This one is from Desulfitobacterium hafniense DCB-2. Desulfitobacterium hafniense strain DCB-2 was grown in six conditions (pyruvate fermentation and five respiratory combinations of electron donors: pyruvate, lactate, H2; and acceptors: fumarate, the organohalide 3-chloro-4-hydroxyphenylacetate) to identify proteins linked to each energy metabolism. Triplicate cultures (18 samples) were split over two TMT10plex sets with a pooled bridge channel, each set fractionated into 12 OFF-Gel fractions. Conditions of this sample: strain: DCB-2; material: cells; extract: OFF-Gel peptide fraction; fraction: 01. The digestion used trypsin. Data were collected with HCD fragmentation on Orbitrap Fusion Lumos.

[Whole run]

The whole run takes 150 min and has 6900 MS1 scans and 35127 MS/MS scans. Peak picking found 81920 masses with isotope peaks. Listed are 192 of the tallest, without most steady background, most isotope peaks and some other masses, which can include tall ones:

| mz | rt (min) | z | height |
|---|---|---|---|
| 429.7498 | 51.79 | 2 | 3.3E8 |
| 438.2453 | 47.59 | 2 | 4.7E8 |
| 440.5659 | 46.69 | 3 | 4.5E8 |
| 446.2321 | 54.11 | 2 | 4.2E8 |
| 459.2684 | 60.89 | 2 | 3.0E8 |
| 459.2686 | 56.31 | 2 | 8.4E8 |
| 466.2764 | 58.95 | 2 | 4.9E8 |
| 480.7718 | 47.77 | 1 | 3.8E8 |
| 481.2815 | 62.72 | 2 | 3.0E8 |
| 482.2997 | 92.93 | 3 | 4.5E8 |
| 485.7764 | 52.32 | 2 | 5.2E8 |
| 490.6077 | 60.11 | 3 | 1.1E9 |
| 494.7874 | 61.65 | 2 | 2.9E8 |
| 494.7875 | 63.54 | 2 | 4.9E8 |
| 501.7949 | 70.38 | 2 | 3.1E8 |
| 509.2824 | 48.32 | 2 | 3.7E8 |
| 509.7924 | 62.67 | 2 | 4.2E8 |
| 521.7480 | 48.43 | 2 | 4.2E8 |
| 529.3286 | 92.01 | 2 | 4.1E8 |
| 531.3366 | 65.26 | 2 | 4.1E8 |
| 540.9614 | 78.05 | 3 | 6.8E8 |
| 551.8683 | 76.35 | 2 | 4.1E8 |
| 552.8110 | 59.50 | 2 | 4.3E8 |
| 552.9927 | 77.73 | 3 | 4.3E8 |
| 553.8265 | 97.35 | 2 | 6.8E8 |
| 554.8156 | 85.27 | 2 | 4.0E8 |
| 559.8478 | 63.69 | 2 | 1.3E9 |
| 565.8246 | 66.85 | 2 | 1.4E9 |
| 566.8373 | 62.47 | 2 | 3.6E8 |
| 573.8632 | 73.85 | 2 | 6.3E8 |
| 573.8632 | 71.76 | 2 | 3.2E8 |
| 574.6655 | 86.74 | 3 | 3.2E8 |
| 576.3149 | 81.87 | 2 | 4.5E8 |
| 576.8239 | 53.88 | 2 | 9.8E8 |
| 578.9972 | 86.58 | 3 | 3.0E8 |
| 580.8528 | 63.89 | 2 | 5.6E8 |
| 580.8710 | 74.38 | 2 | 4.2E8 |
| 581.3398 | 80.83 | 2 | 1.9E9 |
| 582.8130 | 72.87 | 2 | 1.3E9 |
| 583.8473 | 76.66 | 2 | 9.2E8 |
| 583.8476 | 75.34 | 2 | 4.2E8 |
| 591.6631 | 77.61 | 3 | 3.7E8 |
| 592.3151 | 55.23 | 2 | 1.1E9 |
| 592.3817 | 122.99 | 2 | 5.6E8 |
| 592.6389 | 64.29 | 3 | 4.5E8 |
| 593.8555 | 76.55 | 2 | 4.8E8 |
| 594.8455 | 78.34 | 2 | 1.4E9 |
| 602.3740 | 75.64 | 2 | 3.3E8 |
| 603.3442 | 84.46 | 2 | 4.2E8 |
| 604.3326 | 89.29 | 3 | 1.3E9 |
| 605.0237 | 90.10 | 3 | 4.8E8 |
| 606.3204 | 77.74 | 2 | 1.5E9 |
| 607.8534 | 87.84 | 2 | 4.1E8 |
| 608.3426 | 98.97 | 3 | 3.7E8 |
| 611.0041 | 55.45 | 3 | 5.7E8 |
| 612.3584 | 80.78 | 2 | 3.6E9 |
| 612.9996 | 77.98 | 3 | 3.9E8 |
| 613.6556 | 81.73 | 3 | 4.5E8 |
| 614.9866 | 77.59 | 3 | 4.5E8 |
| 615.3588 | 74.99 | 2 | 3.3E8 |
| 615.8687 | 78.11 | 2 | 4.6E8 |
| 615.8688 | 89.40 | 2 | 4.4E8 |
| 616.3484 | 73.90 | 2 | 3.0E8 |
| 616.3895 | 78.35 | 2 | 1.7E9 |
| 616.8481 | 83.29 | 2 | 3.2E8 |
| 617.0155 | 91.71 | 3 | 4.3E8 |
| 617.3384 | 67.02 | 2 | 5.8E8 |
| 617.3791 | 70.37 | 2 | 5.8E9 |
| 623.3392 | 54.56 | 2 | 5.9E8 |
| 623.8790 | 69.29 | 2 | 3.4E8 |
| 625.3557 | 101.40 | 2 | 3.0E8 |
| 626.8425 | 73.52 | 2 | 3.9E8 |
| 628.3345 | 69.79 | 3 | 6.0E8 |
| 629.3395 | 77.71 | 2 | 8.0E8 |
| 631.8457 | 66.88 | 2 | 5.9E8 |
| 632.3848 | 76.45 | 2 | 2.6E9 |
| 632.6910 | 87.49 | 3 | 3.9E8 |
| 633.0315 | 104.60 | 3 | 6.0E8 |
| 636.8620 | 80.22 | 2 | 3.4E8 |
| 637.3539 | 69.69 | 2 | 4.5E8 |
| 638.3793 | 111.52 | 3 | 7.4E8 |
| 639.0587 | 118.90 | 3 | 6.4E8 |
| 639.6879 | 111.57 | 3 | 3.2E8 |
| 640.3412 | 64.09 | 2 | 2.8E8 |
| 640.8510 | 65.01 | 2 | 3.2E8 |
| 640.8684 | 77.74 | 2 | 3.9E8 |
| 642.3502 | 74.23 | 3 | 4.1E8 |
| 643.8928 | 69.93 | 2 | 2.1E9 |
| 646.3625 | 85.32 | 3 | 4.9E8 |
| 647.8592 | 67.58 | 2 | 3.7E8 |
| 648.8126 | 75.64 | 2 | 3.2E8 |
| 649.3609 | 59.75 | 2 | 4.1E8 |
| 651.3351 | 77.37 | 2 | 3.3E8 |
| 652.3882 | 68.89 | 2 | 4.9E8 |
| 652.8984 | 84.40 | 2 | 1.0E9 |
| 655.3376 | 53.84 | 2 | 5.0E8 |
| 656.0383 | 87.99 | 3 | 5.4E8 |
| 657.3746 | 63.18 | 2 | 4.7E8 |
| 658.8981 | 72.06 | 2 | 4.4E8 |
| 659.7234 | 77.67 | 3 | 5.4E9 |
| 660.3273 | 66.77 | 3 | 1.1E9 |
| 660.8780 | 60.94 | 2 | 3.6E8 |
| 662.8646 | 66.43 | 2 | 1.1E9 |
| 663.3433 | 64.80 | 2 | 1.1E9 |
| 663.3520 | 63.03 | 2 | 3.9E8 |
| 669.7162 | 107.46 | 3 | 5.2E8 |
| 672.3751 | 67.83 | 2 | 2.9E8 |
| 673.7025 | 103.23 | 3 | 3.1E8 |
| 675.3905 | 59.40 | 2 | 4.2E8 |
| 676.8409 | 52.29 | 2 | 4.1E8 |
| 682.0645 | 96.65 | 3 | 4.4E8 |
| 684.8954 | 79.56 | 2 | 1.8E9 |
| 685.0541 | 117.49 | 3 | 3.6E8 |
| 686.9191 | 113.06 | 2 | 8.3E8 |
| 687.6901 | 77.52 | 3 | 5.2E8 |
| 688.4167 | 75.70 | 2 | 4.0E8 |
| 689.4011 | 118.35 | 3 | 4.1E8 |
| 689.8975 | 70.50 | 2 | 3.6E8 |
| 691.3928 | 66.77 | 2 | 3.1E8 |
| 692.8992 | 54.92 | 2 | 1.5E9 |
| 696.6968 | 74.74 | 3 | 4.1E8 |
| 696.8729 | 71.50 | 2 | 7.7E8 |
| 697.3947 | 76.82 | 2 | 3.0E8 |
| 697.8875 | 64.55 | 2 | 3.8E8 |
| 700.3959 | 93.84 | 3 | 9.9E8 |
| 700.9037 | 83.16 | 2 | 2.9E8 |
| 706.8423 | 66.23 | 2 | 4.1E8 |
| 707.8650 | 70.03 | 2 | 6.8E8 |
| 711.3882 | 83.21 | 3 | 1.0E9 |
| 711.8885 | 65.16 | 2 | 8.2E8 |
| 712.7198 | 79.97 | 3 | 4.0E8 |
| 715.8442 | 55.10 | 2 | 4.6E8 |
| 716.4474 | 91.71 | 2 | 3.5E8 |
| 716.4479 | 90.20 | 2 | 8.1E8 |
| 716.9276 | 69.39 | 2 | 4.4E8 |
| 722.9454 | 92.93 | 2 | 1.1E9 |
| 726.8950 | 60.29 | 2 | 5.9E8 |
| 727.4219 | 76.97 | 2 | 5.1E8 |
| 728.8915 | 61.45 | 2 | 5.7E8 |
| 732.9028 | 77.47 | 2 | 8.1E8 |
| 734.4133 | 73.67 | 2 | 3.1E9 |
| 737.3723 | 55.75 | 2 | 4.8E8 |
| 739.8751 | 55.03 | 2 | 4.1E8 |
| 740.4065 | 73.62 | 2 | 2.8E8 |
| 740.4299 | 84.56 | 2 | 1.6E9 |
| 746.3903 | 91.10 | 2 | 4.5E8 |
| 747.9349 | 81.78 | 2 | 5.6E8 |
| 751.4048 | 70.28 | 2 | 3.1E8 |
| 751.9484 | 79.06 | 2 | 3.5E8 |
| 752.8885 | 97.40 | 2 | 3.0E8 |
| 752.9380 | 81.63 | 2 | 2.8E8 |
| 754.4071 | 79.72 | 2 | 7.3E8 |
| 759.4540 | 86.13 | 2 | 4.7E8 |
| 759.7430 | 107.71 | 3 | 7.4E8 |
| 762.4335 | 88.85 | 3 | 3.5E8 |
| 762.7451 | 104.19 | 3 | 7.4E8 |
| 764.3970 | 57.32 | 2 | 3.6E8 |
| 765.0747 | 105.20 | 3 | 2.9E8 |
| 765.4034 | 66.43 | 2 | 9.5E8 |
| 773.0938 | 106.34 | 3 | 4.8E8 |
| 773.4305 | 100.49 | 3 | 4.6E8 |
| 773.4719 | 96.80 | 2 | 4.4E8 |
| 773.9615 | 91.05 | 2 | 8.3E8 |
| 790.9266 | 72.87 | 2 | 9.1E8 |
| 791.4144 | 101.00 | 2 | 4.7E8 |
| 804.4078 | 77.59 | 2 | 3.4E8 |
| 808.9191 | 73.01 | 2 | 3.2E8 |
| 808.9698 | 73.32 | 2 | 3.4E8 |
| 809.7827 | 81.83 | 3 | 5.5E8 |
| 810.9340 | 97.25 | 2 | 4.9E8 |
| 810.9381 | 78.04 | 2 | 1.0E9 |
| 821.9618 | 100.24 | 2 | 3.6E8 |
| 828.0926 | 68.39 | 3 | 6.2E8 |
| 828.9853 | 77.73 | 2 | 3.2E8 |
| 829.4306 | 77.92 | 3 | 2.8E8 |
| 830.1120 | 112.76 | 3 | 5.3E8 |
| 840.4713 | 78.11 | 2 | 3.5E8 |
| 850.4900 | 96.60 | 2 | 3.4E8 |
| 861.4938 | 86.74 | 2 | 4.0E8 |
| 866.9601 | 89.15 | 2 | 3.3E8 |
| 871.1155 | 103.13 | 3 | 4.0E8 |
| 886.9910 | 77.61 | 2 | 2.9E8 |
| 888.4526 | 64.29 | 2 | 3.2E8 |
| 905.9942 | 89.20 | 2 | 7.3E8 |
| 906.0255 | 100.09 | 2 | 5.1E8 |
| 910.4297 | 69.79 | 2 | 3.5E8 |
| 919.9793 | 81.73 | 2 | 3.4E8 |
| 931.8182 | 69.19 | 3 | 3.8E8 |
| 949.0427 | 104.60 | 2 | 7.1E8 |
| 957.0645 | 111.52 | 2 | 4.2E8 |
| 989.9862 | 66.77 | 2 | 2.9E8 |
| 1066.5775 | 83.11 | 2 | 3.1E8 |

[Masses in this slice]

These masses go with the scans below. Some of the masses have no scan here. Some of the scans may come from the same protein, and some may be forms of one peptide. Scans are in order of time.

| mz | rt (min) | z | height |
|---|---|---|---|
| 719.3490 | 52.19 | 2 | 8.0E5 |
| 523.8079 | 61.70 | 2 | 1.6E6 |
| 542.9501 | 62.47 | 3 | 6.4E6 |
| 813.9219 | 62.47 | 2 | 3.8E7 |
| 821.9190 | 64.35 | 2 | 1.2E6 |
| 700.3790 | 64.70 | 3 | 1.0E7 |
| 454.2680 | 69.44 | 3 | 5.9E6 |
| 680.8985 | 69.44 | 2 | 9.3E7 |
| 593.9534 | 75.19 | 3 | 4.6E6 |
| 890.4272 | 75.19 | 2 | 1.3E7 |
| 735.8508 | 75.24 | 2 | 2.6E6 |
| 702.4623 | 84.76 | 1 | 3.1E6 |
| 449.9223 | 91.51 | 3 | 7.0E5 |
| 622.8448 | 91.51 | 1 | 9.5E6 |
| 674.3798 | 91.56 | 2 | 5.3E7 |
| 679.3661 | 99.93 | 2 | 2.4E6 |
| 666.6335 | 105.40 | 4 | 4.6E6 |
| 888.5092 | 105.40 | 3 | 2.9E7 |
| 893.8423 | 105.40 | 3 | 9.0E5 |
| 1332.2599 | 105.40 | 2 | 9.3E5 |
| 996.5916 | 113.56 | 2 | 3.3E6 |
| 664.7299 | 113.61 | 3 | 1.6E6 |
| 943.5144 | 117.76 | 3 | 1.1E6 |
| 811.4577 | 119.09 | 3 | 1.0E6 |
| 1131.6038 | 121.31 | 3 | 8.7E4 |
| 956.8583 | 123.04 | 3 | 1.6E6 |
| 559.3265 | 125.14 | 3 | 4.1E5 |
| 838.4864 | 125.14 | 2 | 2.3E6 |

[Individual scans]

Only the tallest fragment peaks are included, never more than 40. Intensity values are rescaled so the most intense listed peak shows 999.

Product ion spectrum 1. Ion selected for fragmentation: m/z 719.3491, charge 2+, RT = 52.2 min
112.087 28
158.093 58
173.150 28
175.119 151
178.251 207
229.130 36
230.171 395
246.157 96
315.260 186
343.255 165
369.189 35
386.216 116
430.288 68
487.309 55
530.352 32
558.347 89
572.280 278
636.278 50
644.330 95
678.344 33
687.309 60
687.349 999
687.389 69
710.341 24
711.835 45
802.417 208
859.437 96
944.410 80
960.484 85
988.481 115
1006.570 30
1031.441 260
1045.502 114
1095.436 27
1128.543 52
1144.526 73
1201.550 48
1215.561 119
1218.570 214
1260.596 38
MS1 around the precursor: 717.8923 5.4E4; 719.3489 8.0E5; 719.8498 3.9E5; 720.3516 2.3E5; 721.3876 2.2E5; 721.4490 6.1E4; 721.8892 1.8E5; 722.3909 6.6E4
Candidate peptides:
#1 [TMT6plex]-ISGAEDGEGM[Oxidation]AR: 0.99
Protein: Fumarate reductase/succinate dehydrogenase flavoprotein domain protein (Dhaf_2046, B8FRU5)
Fragment matches: 175.119 y1 +R; 246.157 y2 +A; 636.278 y6; 1095.436 y11; 343.255 b1 +[TMT6plex]-I; 430.288 b2 +S; 487.309 b3 +G; 558.347 b4 +A; 687.389 b5 +E; 802.417 b6 +D; 859.437 b7 +G; 988.481 b8 +E; 1045.502 b9 +G; 158.093 y1-NH3; 229.130 y2-NH3; 386.216 y4-CH4SO; 572.280 y6-CH4SO; 687.309 y7-CH4SO; 944.410 y10-CH4SO; 1031.441 y11-CH4SO; 1128.543 b10-CH4SO; 315.260 a1; 530.352 a4; 960.484 a8; 687.349 precursor-CH4SO 2+; 710.341 precursor-H2O 2+; 112.087 immonium R-NH3; 230.171 tag ion

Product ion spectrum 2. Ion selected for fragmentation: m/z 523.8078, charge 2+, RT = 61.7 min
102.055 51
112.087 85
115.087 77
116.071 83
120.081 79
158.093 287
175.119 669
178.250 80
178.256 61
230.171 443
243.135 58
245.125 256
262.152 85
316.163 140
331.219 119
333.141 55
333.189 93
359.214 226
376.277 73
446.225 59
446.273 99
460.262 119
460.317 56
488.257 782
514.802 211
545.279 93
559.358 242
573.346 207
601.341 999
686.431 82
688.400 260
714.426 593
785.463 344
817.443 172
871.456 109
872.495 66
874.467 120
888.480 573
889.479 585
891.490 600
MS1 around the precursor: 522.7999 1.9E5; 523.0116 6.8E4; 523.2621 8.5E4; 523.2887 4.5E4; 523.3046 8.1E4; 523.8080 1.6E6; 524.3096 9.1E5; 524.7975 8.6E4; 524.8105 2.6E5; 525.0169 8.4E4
Candidate peptides:
#1 [TMT6plex]-EEIIASR: 0.99
Protein: TIGR01777 family protein (Dhaf_1261, B8G1A3)
Fragment matches: 175.119 y1 +R; 262.152 y2 +S; 333.189 y3 +A; 446.273 y4 +I; 559.358 y5 +I; 688.400 y6 +E; 359.214 b1 +[TMT6plex]-E; 488.257 b2 +E; 601.341 b3 +I; 714.426 b4 +I; 785.463 b5 +A; 872.495 b6 +S; 158.093 y1-NH3; 245.125 y2-NH3; 316.163 y3-NH3; 331.219 a1; 460.262 a2; 573.346 a3; 686.431 a4; 514.802 precursor-H2O 2+; 243.135 int EI; 102.055 immonium E; 112.087 immonium R-NH3; 230.171 tag ion

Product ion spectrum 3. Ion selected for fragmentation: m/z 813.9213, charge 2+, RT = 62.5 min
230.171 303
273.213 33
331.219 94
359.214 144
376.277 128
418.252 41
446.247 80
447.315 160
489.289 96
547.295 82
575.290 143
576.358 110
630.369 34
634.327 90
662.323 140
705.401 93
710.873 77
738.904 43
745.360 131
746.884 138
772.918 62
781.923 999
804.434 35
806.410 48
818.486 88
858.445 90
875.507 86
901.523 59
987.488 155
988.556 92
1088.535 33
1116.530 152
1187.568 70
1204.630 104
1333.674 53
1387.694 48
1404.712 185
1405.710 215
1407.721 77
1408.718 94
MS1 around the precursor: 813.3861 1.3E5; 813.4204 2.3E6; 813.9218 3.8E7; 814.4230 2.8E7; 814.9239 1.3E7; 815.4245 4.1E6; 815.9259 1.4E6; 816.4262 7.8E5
Candidate peptides:
#1 [TMT6plex]-ESESM[Oxidation]LEEAK[TMT6plex]: 0.99
Protein: Ribonuclease J (rnj, B8FQY7)
Fragment matches: 376.277 y1 +K[TMT6plex]; 447.315 y2 +A; 576.358 y3 +E; 705.401 y4 +E; 818.486 y5 +L; 359.214 b1 +[TMT6plex]-E; 446.247 b2 +S; 575.290 b3 +E; 662.323 b4 +S; 901.523 y6-CH4SO; 988.556 y7-CH4SO; 1204.630 y9-CH4SO; 745.360 b5-CH4SO; 858.445 b6-CH4SO; 987.488 b7-CH4SO; 1116.530 b8-CH4SO; 1187.568 b9-CH4SO; 331.219 a1; 418.252 a2; 547.295 a3; 634.327 a4; 781.923 precursor-CH4SO 2+; 230.171 tag ion

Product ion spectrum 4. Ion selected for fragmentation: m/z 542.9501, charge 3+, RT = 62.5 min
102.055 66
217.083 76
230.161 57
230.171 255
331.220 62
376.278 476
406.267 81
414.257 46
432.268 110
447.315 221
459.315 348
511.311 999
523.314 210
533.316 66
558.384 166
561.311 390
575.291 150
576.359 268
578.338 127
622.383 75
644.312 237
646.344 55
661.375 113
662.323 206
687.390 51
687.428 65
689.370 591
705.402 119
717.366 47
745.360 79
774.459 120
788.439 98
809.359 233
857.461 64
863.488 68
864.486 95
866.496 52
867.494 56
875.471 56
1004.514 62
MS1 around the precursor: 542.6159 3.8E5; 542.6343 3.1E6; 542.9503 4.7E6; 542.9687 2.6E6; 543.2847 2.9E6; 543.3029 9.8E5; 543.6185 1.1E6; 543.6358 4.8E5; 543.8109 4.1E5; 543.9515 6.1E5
Same neutral mass as scan 3, in a different charge state and at about the same time. The peaks in common include scan 3's b3, b4, y1, y2, y3 and y4.
Candidate peptides:
#1 [TMT6plex]-ESESM[Oxidation]LEEAK[TMT6plex]: 0.99
Protein: Ribonuclease J (rnj, B8FQY7)
Fragment matches: 376.278 y1 +K[TMT6plex]; 447.315 y2 +A; 576.359 y3 +E; 705.402 y4 +E; 575.291 b3 +[TMT6plex]-ESE; 662.323 b4 +S; 809.359 b5 +M[Oxidation]; 687.390 y4-H2O; 644.312 b4-H2O; 745.360 b5-CH4SO; 331.220 a1; 102.055 immonium E; 230.171 tag ion
Apparently also in the isolation window: [TMT6plex]-TTEQVSEVM[Oxidation]K[TMT6plex], 3+, precursor 542.63. Ions: 432.268 b2; 523.314 y2; 561.311 b3; 622.383 y3; 689.370 b4; 788.439 b5; 875.471 b6; 1004.514 b7

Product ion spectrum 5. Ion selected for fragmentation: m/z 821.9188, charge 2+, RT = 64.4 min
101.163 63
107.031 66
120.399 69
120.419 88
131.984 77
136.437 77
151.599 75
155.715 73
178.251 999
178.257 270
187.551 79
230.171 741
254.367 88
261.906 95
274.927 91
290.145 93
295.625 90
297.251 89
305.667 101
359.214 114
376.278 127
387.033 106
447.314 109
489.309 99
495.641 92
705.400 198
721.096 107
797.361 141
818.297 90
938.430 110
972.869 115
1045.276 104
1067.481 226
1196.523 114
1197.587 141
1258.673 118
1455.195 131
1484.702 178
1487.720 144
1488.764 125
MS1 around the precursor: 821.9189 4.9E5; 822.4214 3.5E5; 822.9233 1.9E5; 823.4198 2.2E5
Compared with scan 4, the neutral mass is about 15.99 Da heavier. The peaks in common include scan 4's y1, y2 and y4.
Candidate peptides:
#1 [TMT6plex]-ESESM[Dioxidation]LEEAK[TMT6plex]: 0.85
#2 other: 0.15
Protein: Ribonuclease J (rnj, B8FQY7)
Fragment matches: 376.278 y1 +K[TMT6plex]; 447.314 y2 +A; 705.400 y4 +EE; 1197.587 y8; 359.214 b1 +[TMT6plex]-E; 938.430 b6; 1067.481 b7 +E; 1196.523 b8 +E; 230.171 tag ion

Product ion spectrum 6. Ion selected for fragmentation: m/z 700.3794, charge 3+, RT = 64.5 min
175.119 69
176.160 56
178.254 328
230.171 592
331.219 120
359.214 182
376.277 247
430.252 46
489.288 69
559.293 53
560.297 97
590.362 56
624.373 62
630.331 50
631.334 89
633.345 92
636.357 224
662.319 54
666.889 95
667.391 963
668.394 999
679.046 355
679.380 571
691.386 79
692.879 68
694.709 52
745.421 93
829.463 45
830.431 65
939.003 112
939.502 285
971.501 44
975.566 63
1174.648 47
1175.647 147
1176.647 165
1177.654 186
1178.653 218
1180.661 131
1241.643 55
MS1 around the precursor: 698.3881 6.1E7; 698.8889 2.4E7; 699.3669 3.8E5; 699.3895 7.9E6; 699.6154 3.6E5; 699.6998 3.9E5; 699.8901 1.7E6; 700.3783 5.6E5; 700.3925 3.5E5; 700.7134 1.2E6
Relative to scan 3, this peptide measures about 472.29 Da heavier. The peaks in common include that scan's b1, b4 and y1.
Candidate peptides:
#1 [TMT6plex]-ESESM[Oxidation]LEEAK[TMT6plex]DK[TMT6plex]: 0.90
Protein: Ribonuclease J (rnj, B8FQY7)
Fragment matches: 376.277 y1 +K[TMT6plex]; 359.214 b1 +[TMT6plex]-E; 662.319 b4 +SES; 331.219 a1; 679.046 precursor-CH4SO 3+; 694.709 precursor-NH3 3+; 230.171 tag ion; 679.380 precursor-CH4SO 3+ M+1

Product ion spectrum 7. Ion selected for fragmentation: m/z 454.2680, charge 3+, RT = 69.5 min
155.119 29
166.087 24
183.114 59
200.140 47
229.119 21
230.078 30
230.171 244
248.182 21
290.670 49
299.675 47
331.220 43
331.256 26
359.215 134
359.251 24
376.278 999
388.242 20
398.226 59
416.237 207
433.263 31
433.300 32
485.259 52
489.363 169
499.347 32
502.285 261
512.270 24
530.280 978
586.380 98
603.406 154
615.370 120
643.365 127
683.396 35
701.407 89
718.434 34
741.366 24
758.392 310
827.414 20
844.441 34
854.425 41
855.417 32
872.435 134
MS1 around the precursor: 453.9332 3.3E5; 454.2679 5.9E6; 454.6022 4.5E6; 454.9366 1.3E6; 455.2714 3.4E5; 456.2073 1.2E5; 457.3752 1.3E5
Candidate peptides:
#1 [TMT6plex]-EGNLDNIK[TMT6plex]: 0.99
Protein: Ribonuclease J (rnj, B8FQY7)
Fragment matches: 376.278 y1 +K[TMT6plex]; 489.363 y2 +I; 603.406 y3 +N; 718.434 y4 +D; 359.215 b1 +[TMT6plex]-E; 416.237 b2 +G; 530.280 b3 +N; 643.365 b4 +L; 758.392 b5 +D; 872.435 b6 +N; 359.251 y1-NH3; 586.380 y3-NH3; 701.407 y4-NH3; 398.226 b2-H2O; 512.270 b3-H2O; 741.366 b5-NH3; 854.425 b6-H2O; 855.417 b6-NH3; 331.220 a1; 388.242 a2; 502.285 a3; 615.370 a4; 844.441 a6; 229.119 int LD; 230.078 int DN; 230.171 tag ion

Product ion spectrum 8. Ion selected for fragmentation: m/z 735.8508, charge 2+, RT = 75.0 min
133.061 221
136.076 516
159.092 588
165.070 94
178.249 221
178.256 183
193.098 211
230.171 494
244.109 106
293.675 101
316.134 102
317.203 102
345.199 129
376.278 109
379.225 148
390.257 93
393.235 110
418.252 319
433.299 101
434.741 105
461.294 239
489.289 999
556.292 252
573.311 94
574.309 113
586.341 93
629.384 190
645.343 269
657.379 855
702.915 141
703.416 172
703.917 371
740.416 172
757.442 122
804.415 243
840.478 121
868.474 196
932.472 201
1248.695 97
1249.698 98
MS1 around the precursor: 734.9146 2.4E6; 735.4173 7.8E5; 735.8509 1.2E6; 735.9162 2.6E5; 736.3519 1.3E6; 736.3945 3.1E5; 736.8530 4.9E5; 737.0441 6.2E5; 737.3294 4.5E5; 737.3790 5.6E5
Candidate peptides:
#1 [TMT6plex]-STAPAM[Oxidation]QWGYN: 0.99
Protein: Small ribosomal subunit protein uS12 (rpsL, B8G1W1)
Fragment matches: 133.061 y1 +N; 317.203 b1 +[TMT6plex]-S; 418.252 b2 +T; 489.289 b3 +A; 586.341 b4 +P; 657.379 b5 +A; 804.415 b6 +M[Oxidation]; 932.472 b7 +Q; 740.416 b6-CH4SO; 868.474 b7-CH4SO; 390.257 a2; 461.294 a3; 629.384 a5; 244.109 int WG; 316.134 int PAM[Oxidation]; 136.076 immonium Y; 159.092 immonium W; 230.171 tag ion

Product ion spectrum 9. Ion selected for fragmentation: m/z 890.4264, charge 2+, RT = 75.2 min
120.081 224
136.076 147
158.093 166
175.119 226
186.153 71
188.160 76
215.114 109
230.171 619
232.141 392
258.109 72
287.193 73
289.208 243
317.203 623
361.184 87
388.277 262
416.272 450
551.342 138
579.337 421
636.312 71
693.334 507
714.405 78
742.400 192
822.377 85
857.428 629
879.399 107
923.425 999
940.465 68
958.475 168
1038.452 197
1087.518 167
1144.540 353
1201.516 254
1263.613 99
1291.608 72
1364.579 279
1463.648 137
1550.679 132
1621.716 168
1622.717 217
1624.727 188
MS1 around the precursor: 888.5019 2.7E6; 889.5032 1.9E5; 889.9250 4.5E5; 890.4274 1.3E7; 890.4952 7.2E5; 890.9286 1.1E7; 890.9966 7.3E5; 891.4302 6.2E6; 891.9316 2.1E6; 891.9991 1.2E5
Candidate peptides:
#1 [TMT6plex]-SVYYDTEGFQEGR: 0.99
Protein: Histone deacetylase superfamily (Dhaf_2733, B8FWE7)
Fragment matches: 175.119 y1 +R; 232.141 y2 +G; 361.184 y3 +E; 636.312 y5 +FQ; 693.334 y6 +G; 822.377 y7 +E; 923.425 y8 +T; 1038.452 y9 +D; 1201.516 y10 +Y; 1364.579 y11 +Y; 1463.648 y12 +V; 317.203 b1 +[TMT6plex]-S; 416.272 b2 +V; 579.337 b3 +Y; 742.400 b4 +Y; 857.428 b5 +D; 958.475 b6 +T; 1087.518 b7 +E; 1144.540 b8 +G; 1291.608 b9 +F; 158.093 y1-NH3; 215.114 y2-NH3; 940.465 b6-H2O; 289.208 a1; 388.277 a2; 551.342 a3; 714.405 a4; 1263.613 a9; 258.109 int QE; 120.081 immonium F; 136.076 immonium Y; 230.171 tag ion

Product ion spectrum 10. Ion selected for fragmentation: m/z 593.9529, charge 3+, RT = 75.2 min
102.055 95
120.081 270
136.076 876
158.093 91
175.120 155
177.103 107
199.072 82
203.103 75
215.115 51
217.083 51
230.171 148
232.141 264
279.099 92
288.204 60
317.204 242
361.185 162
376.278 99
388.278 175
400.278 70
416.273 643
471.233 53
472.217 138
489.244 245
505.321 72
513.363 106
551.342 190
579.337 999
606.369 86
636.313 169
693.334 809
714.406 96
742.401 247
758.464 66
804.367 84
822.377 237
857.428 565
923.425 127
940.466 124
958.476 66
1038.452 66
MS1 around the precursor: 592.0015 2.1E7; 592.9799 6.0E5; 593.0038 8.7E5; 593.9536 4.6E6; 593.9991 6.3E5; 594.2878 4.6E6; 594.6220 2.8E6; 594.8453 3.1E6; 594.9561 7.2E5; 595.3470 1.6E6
Same neutral mass as scan 9, in a different charge state and at about the same time. The peaks in common include that scan's y1, y2, y3, y5, y6, y7, y8 and y9.
Candidate peptides:
#1 [TMT6plex]-SVYYDTEGFQEGR: 0.99
Protein: Histone deacetylase superfamily (Dhaf_2733, B8FWE7)
Fragment matches: 175.120 y1 +R; 232.141 y2 +G; 361.185 y3 +E; 489.244 y4 +Q; 636.313 y5 +F; 693.334 y6 +G; 822.377 y7 +E; 923.425 y8 +T; 1038.452 y9 +D; 317.204 b1 +[TMT6plex]-S; 416.273 b2 +V; 579.337 b3 +Y; 742.401 b4 +Y; 857.428 b5 +D; 958.476 b6 +T; 158.093 y1-NH3; 215.115 y2-NH3; 471.233 y4-H2O; 472.217 y4-NH3; 804.367 y7-H2O; 940.466 b6-H2O; 388.278 a2; 551.342 a3; 714.406 a4; 199.072 int DT-H2O; 217.083 int DT; 279.099 int YD; 102.055 immonium E; 120.081 immonium F; 136.076 immonium Y; 230.171 tag ion

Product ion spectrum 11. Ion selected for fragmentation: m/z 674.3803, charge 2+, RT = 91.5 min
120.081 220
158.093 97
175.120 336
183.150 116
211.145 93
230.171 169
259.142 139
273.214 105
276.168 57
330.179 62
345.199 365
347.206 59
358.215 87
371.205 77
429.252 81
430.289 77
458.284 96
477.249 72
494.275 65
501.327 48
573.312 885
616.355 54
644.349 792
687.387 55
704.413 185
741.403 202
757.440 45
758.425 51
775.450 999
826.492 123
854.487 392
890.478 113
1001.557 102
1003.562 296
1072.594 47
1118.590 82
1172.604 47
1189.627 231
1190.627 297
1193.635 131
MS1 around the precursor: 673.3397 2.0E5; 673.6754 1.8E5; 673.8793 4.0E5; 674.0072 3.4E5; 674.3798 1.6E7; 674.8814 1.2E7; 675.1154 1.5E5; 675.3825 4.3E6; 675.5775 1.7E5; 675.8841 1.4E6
Candidate peptides:
#1 [TMT6plex]-DLDAPIFATR: 0.99
Protein: Ribonuclease J (rnj, B8FQY7)
Fragment matches: 175.120 y1 +R; 276.168 y2 +T; 347.206 y3 +A; 494.275 y4 +F; 704.413 y6 +PI; 775.450 y7 +A; 890.478 y8 +D; 1003.562 y9 +L; 345.199 b1 +[TMT6plex]-D; 458.284 b2 +L; 573.312 b3 +D; 644.349 b4 +A; 741.403 b5 +P; 854.487 b6 +I; 1001.557 b7 +F; 1072.594 b8 +A; 158.093 y1-NH3; 259.142 y2-NH3; 330.179 y3-NH3; 477.249 y4-NH3; 687.387 y6-NH3; 757.440 y7-H2O; 758.425 y7-NH3; 430.289 a2; 616.355 a4; 826.492 a6; 183.150 int PI-CO; 211.145 int PI; 358.215 int PIF; 429.252 int APIF; 120.081 immonium F; 230.171 tag ion

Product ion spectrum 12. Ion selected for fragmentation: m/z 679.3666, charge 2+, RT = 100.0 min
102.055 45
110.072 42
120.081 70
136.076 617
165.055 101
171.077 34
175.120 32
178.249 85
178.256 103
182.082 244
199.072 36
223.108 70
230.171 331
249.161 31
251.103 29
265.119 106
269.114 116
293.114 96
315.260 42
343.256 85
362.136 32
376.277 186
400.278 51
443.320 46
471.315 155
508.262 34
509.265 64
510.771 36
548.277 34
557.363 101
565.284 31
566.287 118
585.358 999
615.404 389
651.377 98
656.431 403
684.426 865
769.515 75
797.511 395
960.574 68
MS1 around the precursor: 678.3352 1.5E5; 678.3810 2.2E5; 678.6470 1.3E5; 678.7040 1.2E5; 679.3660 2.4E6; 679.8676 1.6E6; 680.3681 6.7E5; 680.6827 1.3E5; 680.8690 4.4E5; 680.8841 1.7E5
Candidate peptides:
#1 [TMT6plex]-LGANVIYESY: 0.99
Protein: Ribonuclease J (rnj, B8FQY7)
Fragment matches: 182.082 y1 +Y; 269.114 y2 +S; 343.256 b1 +[TMT6plex]-L; 400.278 b2 +G; 471.315 b3 +A; 585.358 b4 +N; 684.426 b5 +V; 797.511 b6 +I; 960.574 b7 +Y; 251.103 y2-H2O; 315.260 a1; 443.320 a3; 557.363 a4; 656.431 a5; 769.515 a6; 265.119 int YE-CO; 293.114 int YE; 102.055 immonium E; 136.076 immonium Y; 230.171 tag ion

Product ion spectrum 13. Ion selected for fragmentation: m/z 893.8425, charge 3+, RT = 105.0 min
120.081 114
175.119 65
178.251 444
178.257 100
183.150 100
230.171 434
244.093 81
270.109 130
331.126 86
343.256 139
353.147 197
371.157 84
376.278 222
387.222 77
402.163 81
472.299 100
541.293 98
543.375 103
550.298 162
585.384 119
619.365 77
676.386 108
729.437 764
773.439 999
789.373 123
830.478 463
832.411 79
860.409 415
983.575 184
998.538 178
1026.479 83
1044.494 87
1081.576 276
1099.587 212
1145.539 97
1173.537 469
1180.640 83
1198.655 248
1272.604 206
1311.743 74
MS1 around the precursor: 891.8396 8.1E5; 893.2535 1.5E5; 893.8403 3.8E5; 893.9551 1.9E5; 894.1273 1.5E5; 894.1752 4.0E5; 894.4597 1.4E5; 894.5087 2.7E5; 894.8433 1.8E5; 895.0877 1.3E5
Candidate peptides: no confident match

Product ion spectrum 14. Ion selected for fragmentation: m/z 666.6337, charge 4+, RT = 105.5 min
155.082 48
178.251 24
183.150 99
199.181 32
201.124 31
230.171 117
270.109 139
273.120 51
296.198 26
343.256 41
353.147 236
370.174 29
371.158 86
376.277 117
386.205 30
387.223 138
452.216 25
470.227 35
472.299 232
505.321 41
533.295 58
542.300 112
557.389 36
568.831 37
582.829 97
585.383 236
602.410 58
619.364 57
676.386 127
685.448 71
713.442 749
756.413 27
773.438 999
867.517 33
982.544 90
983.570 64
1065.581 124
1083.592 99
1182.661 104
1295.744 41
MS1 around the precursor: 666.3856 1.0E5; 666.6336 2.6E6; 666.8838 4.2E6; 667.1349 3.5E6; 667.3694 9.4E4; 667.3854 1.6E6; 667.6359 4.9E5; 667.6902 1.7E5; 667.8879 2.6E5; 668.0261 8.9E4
Candidate peptides:
#1 [TMT6plex]-IEIQPGDTVIISANPIPGNEK[TMT6plex]: 0.99
Protein: Ribonuclease J (rnj, B8FQY7)
Fragment matches: 376.277 y1 +K[TMT6plex]; 505.321 y2 +E; 619.364 y3 +N; 676.386 y4 +G; 773.438 y5 +P; 387.223 y5 2+; 983.570 y7 +PI; 343.256 b1 +[TMT6plex]-I; 472.299 b2 +E; 585.383 b3 +I; 713.442 b4 +Q; 867.517 b6 +PG; 982.544 b7 +D; 1083.592 b8 +T; 1182.661 b9 +V; 1295.744 b10 +I; 756.413 y5-NH3; 1065.581 b8-H2O; 557.389 a3; 685.448 a4; 155.082 int PG; 201.124 int TV; 270.109 int PGD; 273.120 int SAN; 370.174 int SANP; 371.158 int PGDT; 386.205 int ISAN; 470.227 int PGDTV; 230.171 tag ion

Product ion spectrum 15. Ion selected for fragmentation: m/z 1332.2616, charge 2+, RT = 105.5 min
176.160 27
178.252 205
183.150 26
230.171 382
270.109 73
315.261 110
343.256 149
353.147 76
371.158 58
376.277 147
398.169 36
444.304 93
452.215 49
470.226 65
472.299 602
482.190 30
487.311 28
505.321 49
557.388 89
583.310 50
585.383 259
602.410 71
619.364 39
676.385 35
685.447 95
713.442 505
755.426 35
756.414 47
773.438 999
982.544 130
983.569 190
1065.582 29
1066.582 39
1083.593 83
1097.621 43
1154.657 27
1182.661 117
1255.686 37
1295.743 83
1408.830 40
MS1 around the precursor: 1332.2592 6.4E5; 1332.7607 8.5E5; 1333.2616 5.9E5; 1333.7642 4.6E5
The same neutral mass as scan 14, at another charge and at about the same time. The peaks in common include that scan's b9, b10, y1, y2, y3, y4, y5 and y7.
Candidate peptides:
#1 [TMT6plex]-IEIQPGDTVIISANPIPGNEK[TMT6plex]: 0.99
Protein: Ribonuclease J (rnj, B8FQY7)
Fragment matches: 376.277 y1 +K[TMT6plex]; 505.321 y2 +E; 619.364 y3 +N; 676.385 y4 +G; 773.438 y5 +P; 983.569 y7 +PI; 1097.621 y8 +N; 1255.686 y10 +SA; 343.256 b1 +[TMT6plex]-I; 472.299 b2 +E; 585.383 b3 +I; 713.442 b4 +Q; 982.544 b7 +PGD; 1083.593 b8 +T; 1182.661 b9 +V; 1295.743 b10 +I; 1408.830 b11 +I; 487.311 y2-H2O; 755.426 y5-H2O; 756.414 y5-NH3; 1065.582 b8-H2O; 315.261 a1; 444.304 a2; 557.388 a3; 685.447 a4; 270.109 int PGD; 371.158 int PGDT; 398.169 int QPGD; 470.226 int PGDTV; 583.310 int PGDTVI; 230.171 tag ion

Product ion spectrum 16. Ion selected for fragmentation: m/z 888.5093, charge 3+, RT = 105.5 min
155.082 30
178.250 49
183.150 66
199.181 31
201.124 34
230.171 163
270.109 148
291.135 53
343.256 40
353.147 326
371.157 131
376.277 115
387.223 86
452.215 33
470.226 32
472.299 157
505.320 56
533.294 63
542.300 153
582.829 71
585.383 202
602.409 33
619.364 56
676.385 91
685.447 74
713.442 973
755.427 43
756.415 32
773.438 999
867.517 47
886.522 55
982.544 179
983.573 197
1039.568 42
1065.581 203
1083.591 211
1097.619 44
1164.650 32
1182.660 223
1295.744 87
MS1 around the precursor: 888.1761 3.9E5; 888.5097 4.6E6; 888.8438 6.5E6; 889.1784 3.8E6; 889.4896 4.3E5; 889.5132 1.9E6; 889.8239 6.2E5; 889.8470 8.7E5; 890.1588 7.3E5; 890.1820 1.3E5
Same neutral mass as scan 14, at another charge and at about the same time. The peaks in common include scan 14's b10, y1, y2, y3, y4, y5, y5 2+ and y7.
Candidate peptides:
#1 [TMT6plex]-IEIQPGDTVIISANPIPGNEK[TMT6plex]: 0.99
Protein: Ribonuclease J (rnj, B8FQY7)
Fragment matches: 376.277 y1 +K[TMT6plex]; 505.320 y2 +E; 619.364 y3 +N; 676.385 y4 +G; 773.438 y5 +P; 387.223 y5 2+; 886.522 y6 +I; 983.573 y7 +P; 1097.619 y8 +N; 343.256 b1 +[TMT6plex]-I; 472.299 b2 +E; 585.383 b3 +I; 713.442 b4 +Q; 867.517 b6 +PG; 982.544 b7 +D; 1083.591 b8 +T; 1182.660 b9 +V; 1295.744 b10 +I; 755.427 y5-H2O; 756.415 y5-NH3; 1065.581 b8-H2O; 1164.650 b9-H2O; 685.447 a4; 155.082 int PG; 201.124 int TV; 270.109 int PGD; 371.157 int PGDT; 470.226 int PGDTV; 230.171 tag ion

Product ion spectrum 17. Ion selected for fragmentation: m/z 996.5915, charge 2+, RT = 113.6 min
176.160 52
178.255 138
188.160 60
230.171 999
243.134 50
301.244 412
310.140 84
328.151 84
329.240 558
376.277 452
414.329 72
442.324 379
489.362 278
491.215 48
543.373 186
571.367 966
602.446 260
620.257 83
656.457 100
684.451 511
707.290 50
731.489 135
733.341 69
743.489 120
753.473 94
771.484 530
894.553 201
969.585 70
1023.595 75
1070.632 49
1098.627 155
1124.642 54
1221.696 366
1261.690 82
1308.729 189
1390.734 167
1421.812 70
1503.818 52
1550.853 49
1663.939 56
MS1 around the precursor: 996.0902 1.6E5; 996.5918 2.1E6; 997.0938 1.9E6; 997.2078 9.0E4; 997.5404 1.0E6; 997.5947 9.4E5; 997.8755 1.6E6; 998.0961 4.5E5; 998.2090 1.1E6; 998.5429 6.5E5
Candidate peptides:
#1 [TMT6plex]-VLELSPTEYELLK[TMT6plex]: 0.99
Protein: Stage 0 sporulation protein A homolog (Dhaf_1005, B8FYH8)
Fragment matches: 376.277 y1 +K[TMT6plex]; 489.362 y2 +L; 602.446 y3 +L; 731.489 y4 +E; 894.553 y5 +Y; 1023.595 y6 +E; 1124.642 y7 +T; 1221.696 y8 +P; 1308.729 y9 +S; 1421.812 y10 +L; 1550.853 y11 +E; 1663.939 y12 +L; 329.240 b1 +[TMT6plex]-V; 442.324 b2 +L; 571.367 b3 +E; 684.451 b4 +L; 771.484 b5 +S; 969.585 b7 +PT; 1098.627 b8 +E; 1261.690 b9 +Y; 1390.734 b10 +E; 1503.818 b11 +L; 753.473 b5-H2O; 301.244 a1; 414.329 a2; 543.373 a3; 656.457 a4; 743.489 a5; 1070.632 a8; 243.134 int LE; 310.140 int PTE-H2O; 328.151 int PTE; 491.215 int PTEY; 620.257 int PTEYE; 733.341 int PTEYEL; 230.171 tag ion

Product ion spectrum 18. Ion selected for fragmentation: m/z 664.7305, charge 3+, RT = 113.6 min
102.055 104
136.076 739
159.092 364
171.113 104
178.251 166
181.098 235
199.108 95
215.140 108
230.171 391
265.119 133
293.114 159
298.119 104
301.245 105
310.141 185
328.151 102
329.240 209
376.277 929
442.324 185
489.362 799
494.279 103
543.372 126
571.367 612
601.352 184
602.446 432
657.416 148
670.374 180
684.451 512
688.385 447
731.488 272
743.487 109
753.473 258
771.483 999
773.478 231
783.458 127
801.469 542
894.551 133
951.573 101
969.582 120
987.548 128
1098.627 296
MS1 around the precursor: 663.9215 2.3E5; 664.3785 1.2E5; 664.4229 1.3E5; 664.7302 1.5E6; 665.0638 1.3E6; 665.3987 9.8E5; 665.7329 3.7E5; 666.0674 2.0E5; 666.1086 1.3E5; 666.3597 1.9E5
Same neutral mass as scan 17, in a different charge state and at about the same time. Recurring here: that scan's b5, b7, b8, y1, y2, y3, y4 and y5.
Candidate peptides:
#1 [TMT6plex]-VLELSPTEYELLK[TMT6plex]: 0.99
Protein: Stage 0 sporulation protein A homolog (Dhaf_1005, B8FYH8)
Fragment matches: 376.277 y1 +K[TMT6plex]; 489.362 y2 +L; 602.446 y3 +L; 731.488 y4 +E; 894.551 y5 +Y; 329.240 b1 +[TMT6plex]-V; 442.324 b2 +L; 571.367 b3 +E; 684.451 b4 +L; 771.483 b5 +S; 969.582 b7 +PT; 1098.627 b8 +E; 753.473 b5-H2O; 951.573 b7-H2O; 301.245 a1; 543.372 a3; 743.487 a5; 171.113 int PT-CO; 181.098 int PT-H2O; 199.108 int PT; 265.119 int EY-CO; 293.114 int EY; 310.141 int PTE-H2O; 328.151 int PTE; 102.055 immonium E; 136.076 immonium Y; 230.171 tag ion

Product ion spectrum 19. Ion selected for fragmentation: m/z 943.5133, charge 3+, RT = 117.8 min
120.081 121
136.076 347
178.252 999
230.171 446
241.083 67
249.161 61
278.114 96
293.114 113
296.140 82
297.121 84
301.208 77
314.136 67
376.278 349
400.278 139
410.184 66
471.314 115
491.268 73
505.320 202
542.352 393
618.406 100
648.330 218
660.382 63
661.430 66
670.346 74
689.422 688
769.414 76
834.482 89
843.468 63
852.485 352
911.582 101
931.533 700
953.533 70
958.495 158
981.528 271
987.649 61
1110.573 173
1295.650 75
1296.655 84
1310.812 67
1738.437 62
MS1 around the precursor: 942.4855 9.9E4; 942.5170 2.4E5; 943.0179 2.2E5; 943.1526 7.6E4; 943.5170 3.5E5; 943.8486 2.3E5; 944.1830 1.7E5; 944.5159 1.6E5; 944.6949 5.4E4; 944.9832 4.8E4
Candidate peptides:
#1 [TMT6plex]-AVAAFYEEQGLLYNVPSELEK[TMT6plex]: 0.99
Protein: Prokaryotic membrane lipoprotein lipid attachment site profile (Dhaf_3107, B8G069)
Fragment matches: 376.278 y1 +K[TMT6plex]; 505.320 y2 +E; 618.406 y3 +L; 834.482 y5 +SE; 931.533 y6 +P; 301.208 b1 +[TMT6plex]-A; 400.278 b2 +V; 471.314 b3 +A; 542.352 b4 +A; 689.422 b5 +F; 852.485 b6 +Y; 981.528 b7 +E; 1110.573 b8 +E; 1295.650 b10 +QG; 661.430 a5; 953.533 a7; 278.114 int YN; 293.114 int YE; 314.136 int PSE; 120.081 immonium F; 136.076 immonium Y; 230.171 tag ion; 1296.655 b10 M+1

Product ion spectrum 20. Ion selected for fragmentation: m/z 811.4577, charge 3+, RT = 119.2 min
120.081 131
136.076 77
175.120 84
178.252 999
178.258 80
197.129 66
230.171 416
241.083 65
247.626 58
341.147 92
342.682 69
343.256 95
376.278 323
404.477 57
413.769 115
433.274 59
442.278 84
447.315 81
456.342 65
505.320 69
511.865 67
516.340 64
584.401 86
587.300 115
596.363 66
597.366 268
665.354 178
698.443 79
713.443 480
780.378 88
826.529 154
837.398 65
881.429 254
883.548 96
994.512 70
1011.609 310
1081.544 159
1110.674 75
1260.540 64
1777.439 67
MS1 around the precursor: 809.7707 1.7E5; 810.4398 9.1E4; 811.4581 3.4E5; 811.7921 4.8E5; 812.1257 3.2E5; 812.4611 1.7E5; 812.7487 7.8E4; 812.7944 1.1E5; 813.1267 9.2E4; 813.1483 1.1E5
Candidate peptides:
#1 [TMT6plex]-IIQEIGQVAAVSITDC[Carbamidomethyl]EK[TMT6plex]: 0.99
Protein: histidine kinase (Dhaf_1339, B8G277)
Fragment matches: 376.278 y1 +K[TMT6plex]; 505.320 y2 +E; 665.354 y3 +C[Carbamidomethyl]; 780.378 y4 +D; 881.429 y5 +T; 994.512 y6 +I; 1081.544 y7 +S; 343.256 b1 +[TMT6plex]-I; 456.342 b2 +I; 584.401 b3 +Q; 713.443 b4 +E; 826.529 b5 +I; 883.548 b6 +G; 1011.609 b7 +Q; 1110.674 b8 +V; 230.171 tag ion

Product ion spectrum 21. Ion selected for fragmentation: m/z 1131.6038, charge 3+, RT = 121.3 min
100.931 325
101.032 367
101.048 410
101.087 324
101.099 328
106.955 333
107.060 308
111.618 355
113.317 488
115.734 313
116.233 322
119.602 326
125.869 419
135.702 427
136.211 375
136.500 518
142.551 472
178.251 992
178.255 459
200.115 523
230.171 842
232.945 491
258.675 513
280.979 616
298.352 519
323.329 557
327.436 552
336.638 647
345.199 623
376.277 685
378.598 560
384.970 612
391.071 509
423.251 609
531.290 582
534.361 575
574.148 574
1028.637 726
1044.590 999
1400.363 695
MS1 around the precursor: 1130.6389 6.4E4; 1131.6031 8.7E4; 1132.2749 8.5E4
Candidate peptides: no peptide assigned

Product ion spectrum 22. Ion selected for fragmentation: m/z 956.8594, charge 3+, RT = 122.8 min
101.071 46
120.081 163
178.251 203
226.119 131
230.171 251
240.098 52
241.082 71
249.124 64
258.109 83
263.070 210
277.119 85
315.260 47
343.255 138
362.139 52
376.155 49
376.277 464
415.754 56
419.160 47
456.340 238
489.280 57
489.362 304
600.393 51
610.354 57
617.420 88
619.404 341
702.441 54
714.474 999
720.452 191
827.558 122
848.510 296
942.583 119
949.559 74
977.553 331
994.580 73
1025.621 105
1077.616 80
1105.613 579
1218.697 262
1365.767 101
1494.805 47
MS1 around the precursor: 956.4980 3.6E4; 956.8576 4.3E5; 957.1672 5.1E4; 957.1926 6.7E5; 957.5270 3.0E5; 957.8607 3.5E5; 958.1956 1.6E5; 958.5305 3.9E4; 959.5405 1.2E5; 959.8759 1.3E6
Candidate peptides:
#1 [TMT6plex]-LLYTQEQLFEEGVM[Oxidation]DLPQIK[TMT6plex]: 0.99
Protein: Histone deacetylase superfamily (Dhaf_2733, B8FWE7)
Fragment matches: 376.277 y1 +K[TMT6plex]; 489.362 y2 +I; 617.420 y3 +Q; 714.474 y4 +P; 827.558 y5 +L; 942.583 y6 +D; 343.255 b1 +[TMT6plex]-L; 456.340 b2 +L; 619.404 b3 +Y; 720.452 b4 +T; 848.510 b5 +Q; 977.553 b6 +E; 1105.613 b7 +Q; 1218.697 b8 +L; 1365.767 b9 +F; 1494.805 b10 +E; 600.393 y3-NH3; 1025.621 y7-CH4SO; 702.441 b4-H2O; 315.260 a1; 949.559 a6; 1077.616 a7; 226.119 int PQ; 240.098 int QE-H2O; 249.124 int FE-CO; 258.109 int QE; 263.070 int M[Oxidation]D; 277.119 int FE; 362.139 int VM[Oxidation]D; 376.155 int M[Oxidation]DL; 419.160 int GVM[Oxidation]D; 101.071 immonium Q; 120.081 immonium F; 230.171 tag ion

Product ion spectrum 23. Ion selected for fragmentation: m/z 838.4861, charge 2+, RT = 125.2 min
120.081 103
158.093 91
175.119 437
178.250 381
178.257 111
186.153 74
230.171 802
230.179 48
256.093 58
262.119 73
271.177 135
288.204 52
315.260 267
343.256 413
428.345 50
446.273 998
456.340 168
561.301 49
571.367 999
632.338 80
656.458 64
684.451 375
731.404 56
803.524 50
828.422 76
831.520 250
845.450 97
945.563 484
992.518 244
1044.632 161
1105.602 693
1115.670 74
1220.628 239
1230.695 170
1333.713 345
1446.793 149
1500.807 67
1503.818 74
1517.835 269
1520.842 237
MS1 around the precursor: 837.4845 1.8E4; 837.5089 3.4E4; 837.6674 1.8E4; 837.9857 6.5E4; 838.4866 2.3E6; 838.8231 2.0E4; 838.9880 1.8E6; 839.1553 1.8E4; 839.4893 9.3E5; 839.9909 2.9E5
Candidate peptides:
#1 [TMT6plex]-LLDIFNVADSALR: 0.99
Protein: Prokaryotic membrane lipoprotein lipid attachment site profile (Dhaf_3107, B8G069)
Fragment matches: 175.119 y1 +R; 288.204 y2 +L; 446.273 y4 +SA; 561.301 y5 +D; 632.338 y6 +A; 731.404 y7 +V; 845.450 y8 +N; 992.518 y9 +F; 1105.602 y10 +I; 1220.628 y11 +D; 1333.713 y12 +L; 343.256 b1 +[TMT6plex]-L; 456.340 b2 +L; 571.367 b3 +D; 684.451 b4 +I; 831.520 b5 +F; 945.563 b6 +N; 1044.632 b7 +V; 1115.670 b8 +A; 1230.695 b9 +D; 158.093 y1-NH3; 271.177 y2-NH3; 828.422 y8-NH3; 315.260 a1; 428.345 a2; 656.458 a4; 803.524 a5; 262.119 int FN; 120.081 immonium F; 230.171 tag ion

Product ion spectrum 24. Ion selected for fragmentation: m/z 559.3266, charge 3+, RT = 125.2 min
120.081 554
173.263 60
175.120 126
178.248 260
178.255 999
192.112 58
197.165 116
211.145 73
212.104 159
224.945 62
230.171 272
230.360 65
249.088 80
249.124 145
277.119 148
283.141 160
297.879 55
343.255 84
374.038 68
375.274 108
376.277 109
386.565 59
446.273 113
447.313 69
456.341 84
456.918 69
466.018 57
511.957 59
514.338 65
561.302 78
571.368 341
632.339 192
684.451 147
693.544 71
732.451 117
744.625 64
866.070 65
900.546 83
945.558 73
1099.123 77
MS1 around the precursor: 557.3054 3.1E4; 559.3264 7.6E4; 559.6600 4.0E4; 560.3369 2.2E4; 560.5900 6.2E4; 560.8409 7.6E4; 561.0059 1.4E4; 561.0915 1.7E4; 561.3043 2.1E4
The same neutral mass as scan 23, in a different charge state and at about the same time. Shared peaks include that scan's b2, b3, b4, b6, y1, y4, y5 and y6.
Candidate peptides:
#1 [TMT6plex]-LLDIFNVADSALR: 0.99
Protein: Prokaryotic membrane lipoprotein lipid attachment site profile (Dhaf_3107, B8G069)
Fragment matches: 175.120 y1 +R; 446.273 y4 +SAL; 561.302 y5 +D; 632.339 y6 +A; 343.255 b1 +[TMT6plex]-L; 456.341 b2 +L; 571.368 b3 +D; 684.451 b4 +I; 945.558 b6 +FN; 120.081 immonium F; 230.171 tag ion

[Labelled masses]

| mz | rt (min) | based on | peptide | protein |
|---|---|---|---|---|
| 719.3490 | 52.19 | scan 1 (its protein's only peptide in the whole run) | [TMT6plex]-ISGAEDGEGM[Oxidation]AR | Fumarate reductase/succinate dehydrogenase flavoprotein domain protein (B8FRU5) (rests on one peptide) |
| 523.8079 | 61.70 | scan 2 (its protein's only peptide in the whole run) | [TMT6plex]-EEIIASR | TIGR01777 family protein (B8G1A3) (rests on one peptide) |
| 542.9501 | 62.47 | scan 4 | [TMT6plex]-ESESM[Oxidation]LEEAK[TMT6plex] | rnj |
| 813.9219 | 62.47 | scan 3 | [TMT6plex]-ESESM[Oxidation]LEEAK[TMT6plex] | rnj |
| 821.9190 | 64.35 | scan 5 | [TMT6plex]-ESESM[Dioxidation]LEEAK[TMT6plex] | rnj |
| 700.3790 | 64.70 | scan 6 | [TMT6plex]-ESESM[Oxidation]LEEAK[TMT6plex]DK[TMT6plex] | rnj |
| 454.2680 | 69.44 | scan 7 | [TMT6plex]-EGNLDNIK[TMT6plex] | rnj |
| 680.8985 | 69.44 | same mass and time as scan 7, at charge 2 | [TMT6plex]-EGNLDNIK[TMT6plex] | rnj |
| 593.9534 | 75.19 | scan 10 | [TMT6plex]-SVYYDTEGFQEGR | Histone deacetylase superfamily (B8FWE7) |
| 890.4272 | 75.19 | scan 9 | [TMT6plex]-SVYYDTEGFQEGR | Histone deacetylase superfamily (B8FWE7) |
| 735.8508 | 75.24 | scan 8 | [TMT6plex]-STAPAM[Oxidation]QWGYN | rpsL |
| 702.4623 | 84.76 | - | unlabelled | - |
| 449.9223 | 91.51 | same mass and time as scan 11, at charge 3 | [TMT6plex]-DLDAPIFATR | rnj |
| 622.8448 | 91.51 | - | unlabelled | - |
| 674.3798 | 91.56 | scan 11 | [TMT6plex]-DLDAPIFATR | rnj |
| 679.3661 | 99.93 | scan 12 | [TMT6plex]-LGANVIYESY | rnj |
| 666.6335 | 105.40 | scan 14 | [TMT6plex]-IEIQPGDTVIISANPIPGNEK[TMT6plex] | rnj |
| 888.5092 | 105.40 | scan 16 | [TMT6plex]-IEIQPGDTVIISANPIPGNEK[TMT6plex] | rnj |
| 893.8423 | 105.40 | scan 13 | unlabelled | - |
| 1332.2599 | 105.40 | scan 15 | [TMT6plex]-IEIQPGDTVIISANPIPGNEK[TMT6plex] | rnj |
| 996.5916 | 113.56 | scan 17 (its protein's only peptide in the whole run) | [TMT6plex]-VLELSPTEYELLK[TMT6plex] | Stage 0 sporulation protein A homolog (B8FYH8) (rests on one peptide) |
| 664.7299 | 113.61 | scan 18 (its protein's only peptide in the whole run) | [TMT6plex]-VLELSPTEYELLK[TMT6plex] | Stage 0 sporulation protein A homolog (B8FYH8) (rests on one peptide) |
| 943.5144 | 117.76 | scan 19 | [TMT6plex]-AVAAFYEEQGLLYNVPSELEK[TMT6plex] | Prokaryotic membrane lipoprotein lipid attachment site profile (B8G069) |
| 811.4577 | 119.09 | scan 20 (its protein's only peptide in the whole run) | [TMT6plex]-IIQEIGQVAAVSITDC[Carbamidomethyl]EK[TMT6plex] | histidine kinase (B8G277) (rests on one peptide) |
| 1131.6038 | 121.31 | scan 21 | unlabelled | - |
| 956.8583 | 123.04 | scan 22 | [TMT6plex]-LLYTQEQLFEEGVM[Oxidation]DLPQIK[TMT6plex] | Histone deacetylase superfamily (B8FWE7) |
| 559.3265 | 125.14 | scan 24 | [TMT6plex]-LLDIFNVADSALR | Prokaryotic membrane lipoprotein lipid attachment site profile (B8G069) |
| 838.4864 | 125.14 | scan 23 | [TMT6plex]-LLDIFNVADSALR | Prokaryotic membrane lipoprotein lipid attachment site profile (B8G069) |

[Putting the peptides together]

- Scans 3, 4, 5, 6, 7, 11, 12, 14, 15 and 16: 6 peptides of Ribonuclease J (rnj, B8FQY7). These scans cover residues 87-96, 108-115, 317-337, 349-358 and 494-505 of its 554 residues.
- Scans 9, 10 and 22: 2 peptides of Histone deacetylase superfamily (Dhaf_2733, B8FWE7). These scans cover residues 27-46 and 349-361 of its 441 residues.
- Scans 19, 23 and 24: 2 peptides of Prokaryotic membrane lipoprotein lipid attachment site profile (Dhaf_3107, B8G069). These scans cover residues 98-118 and 201-213 of its 272 residues.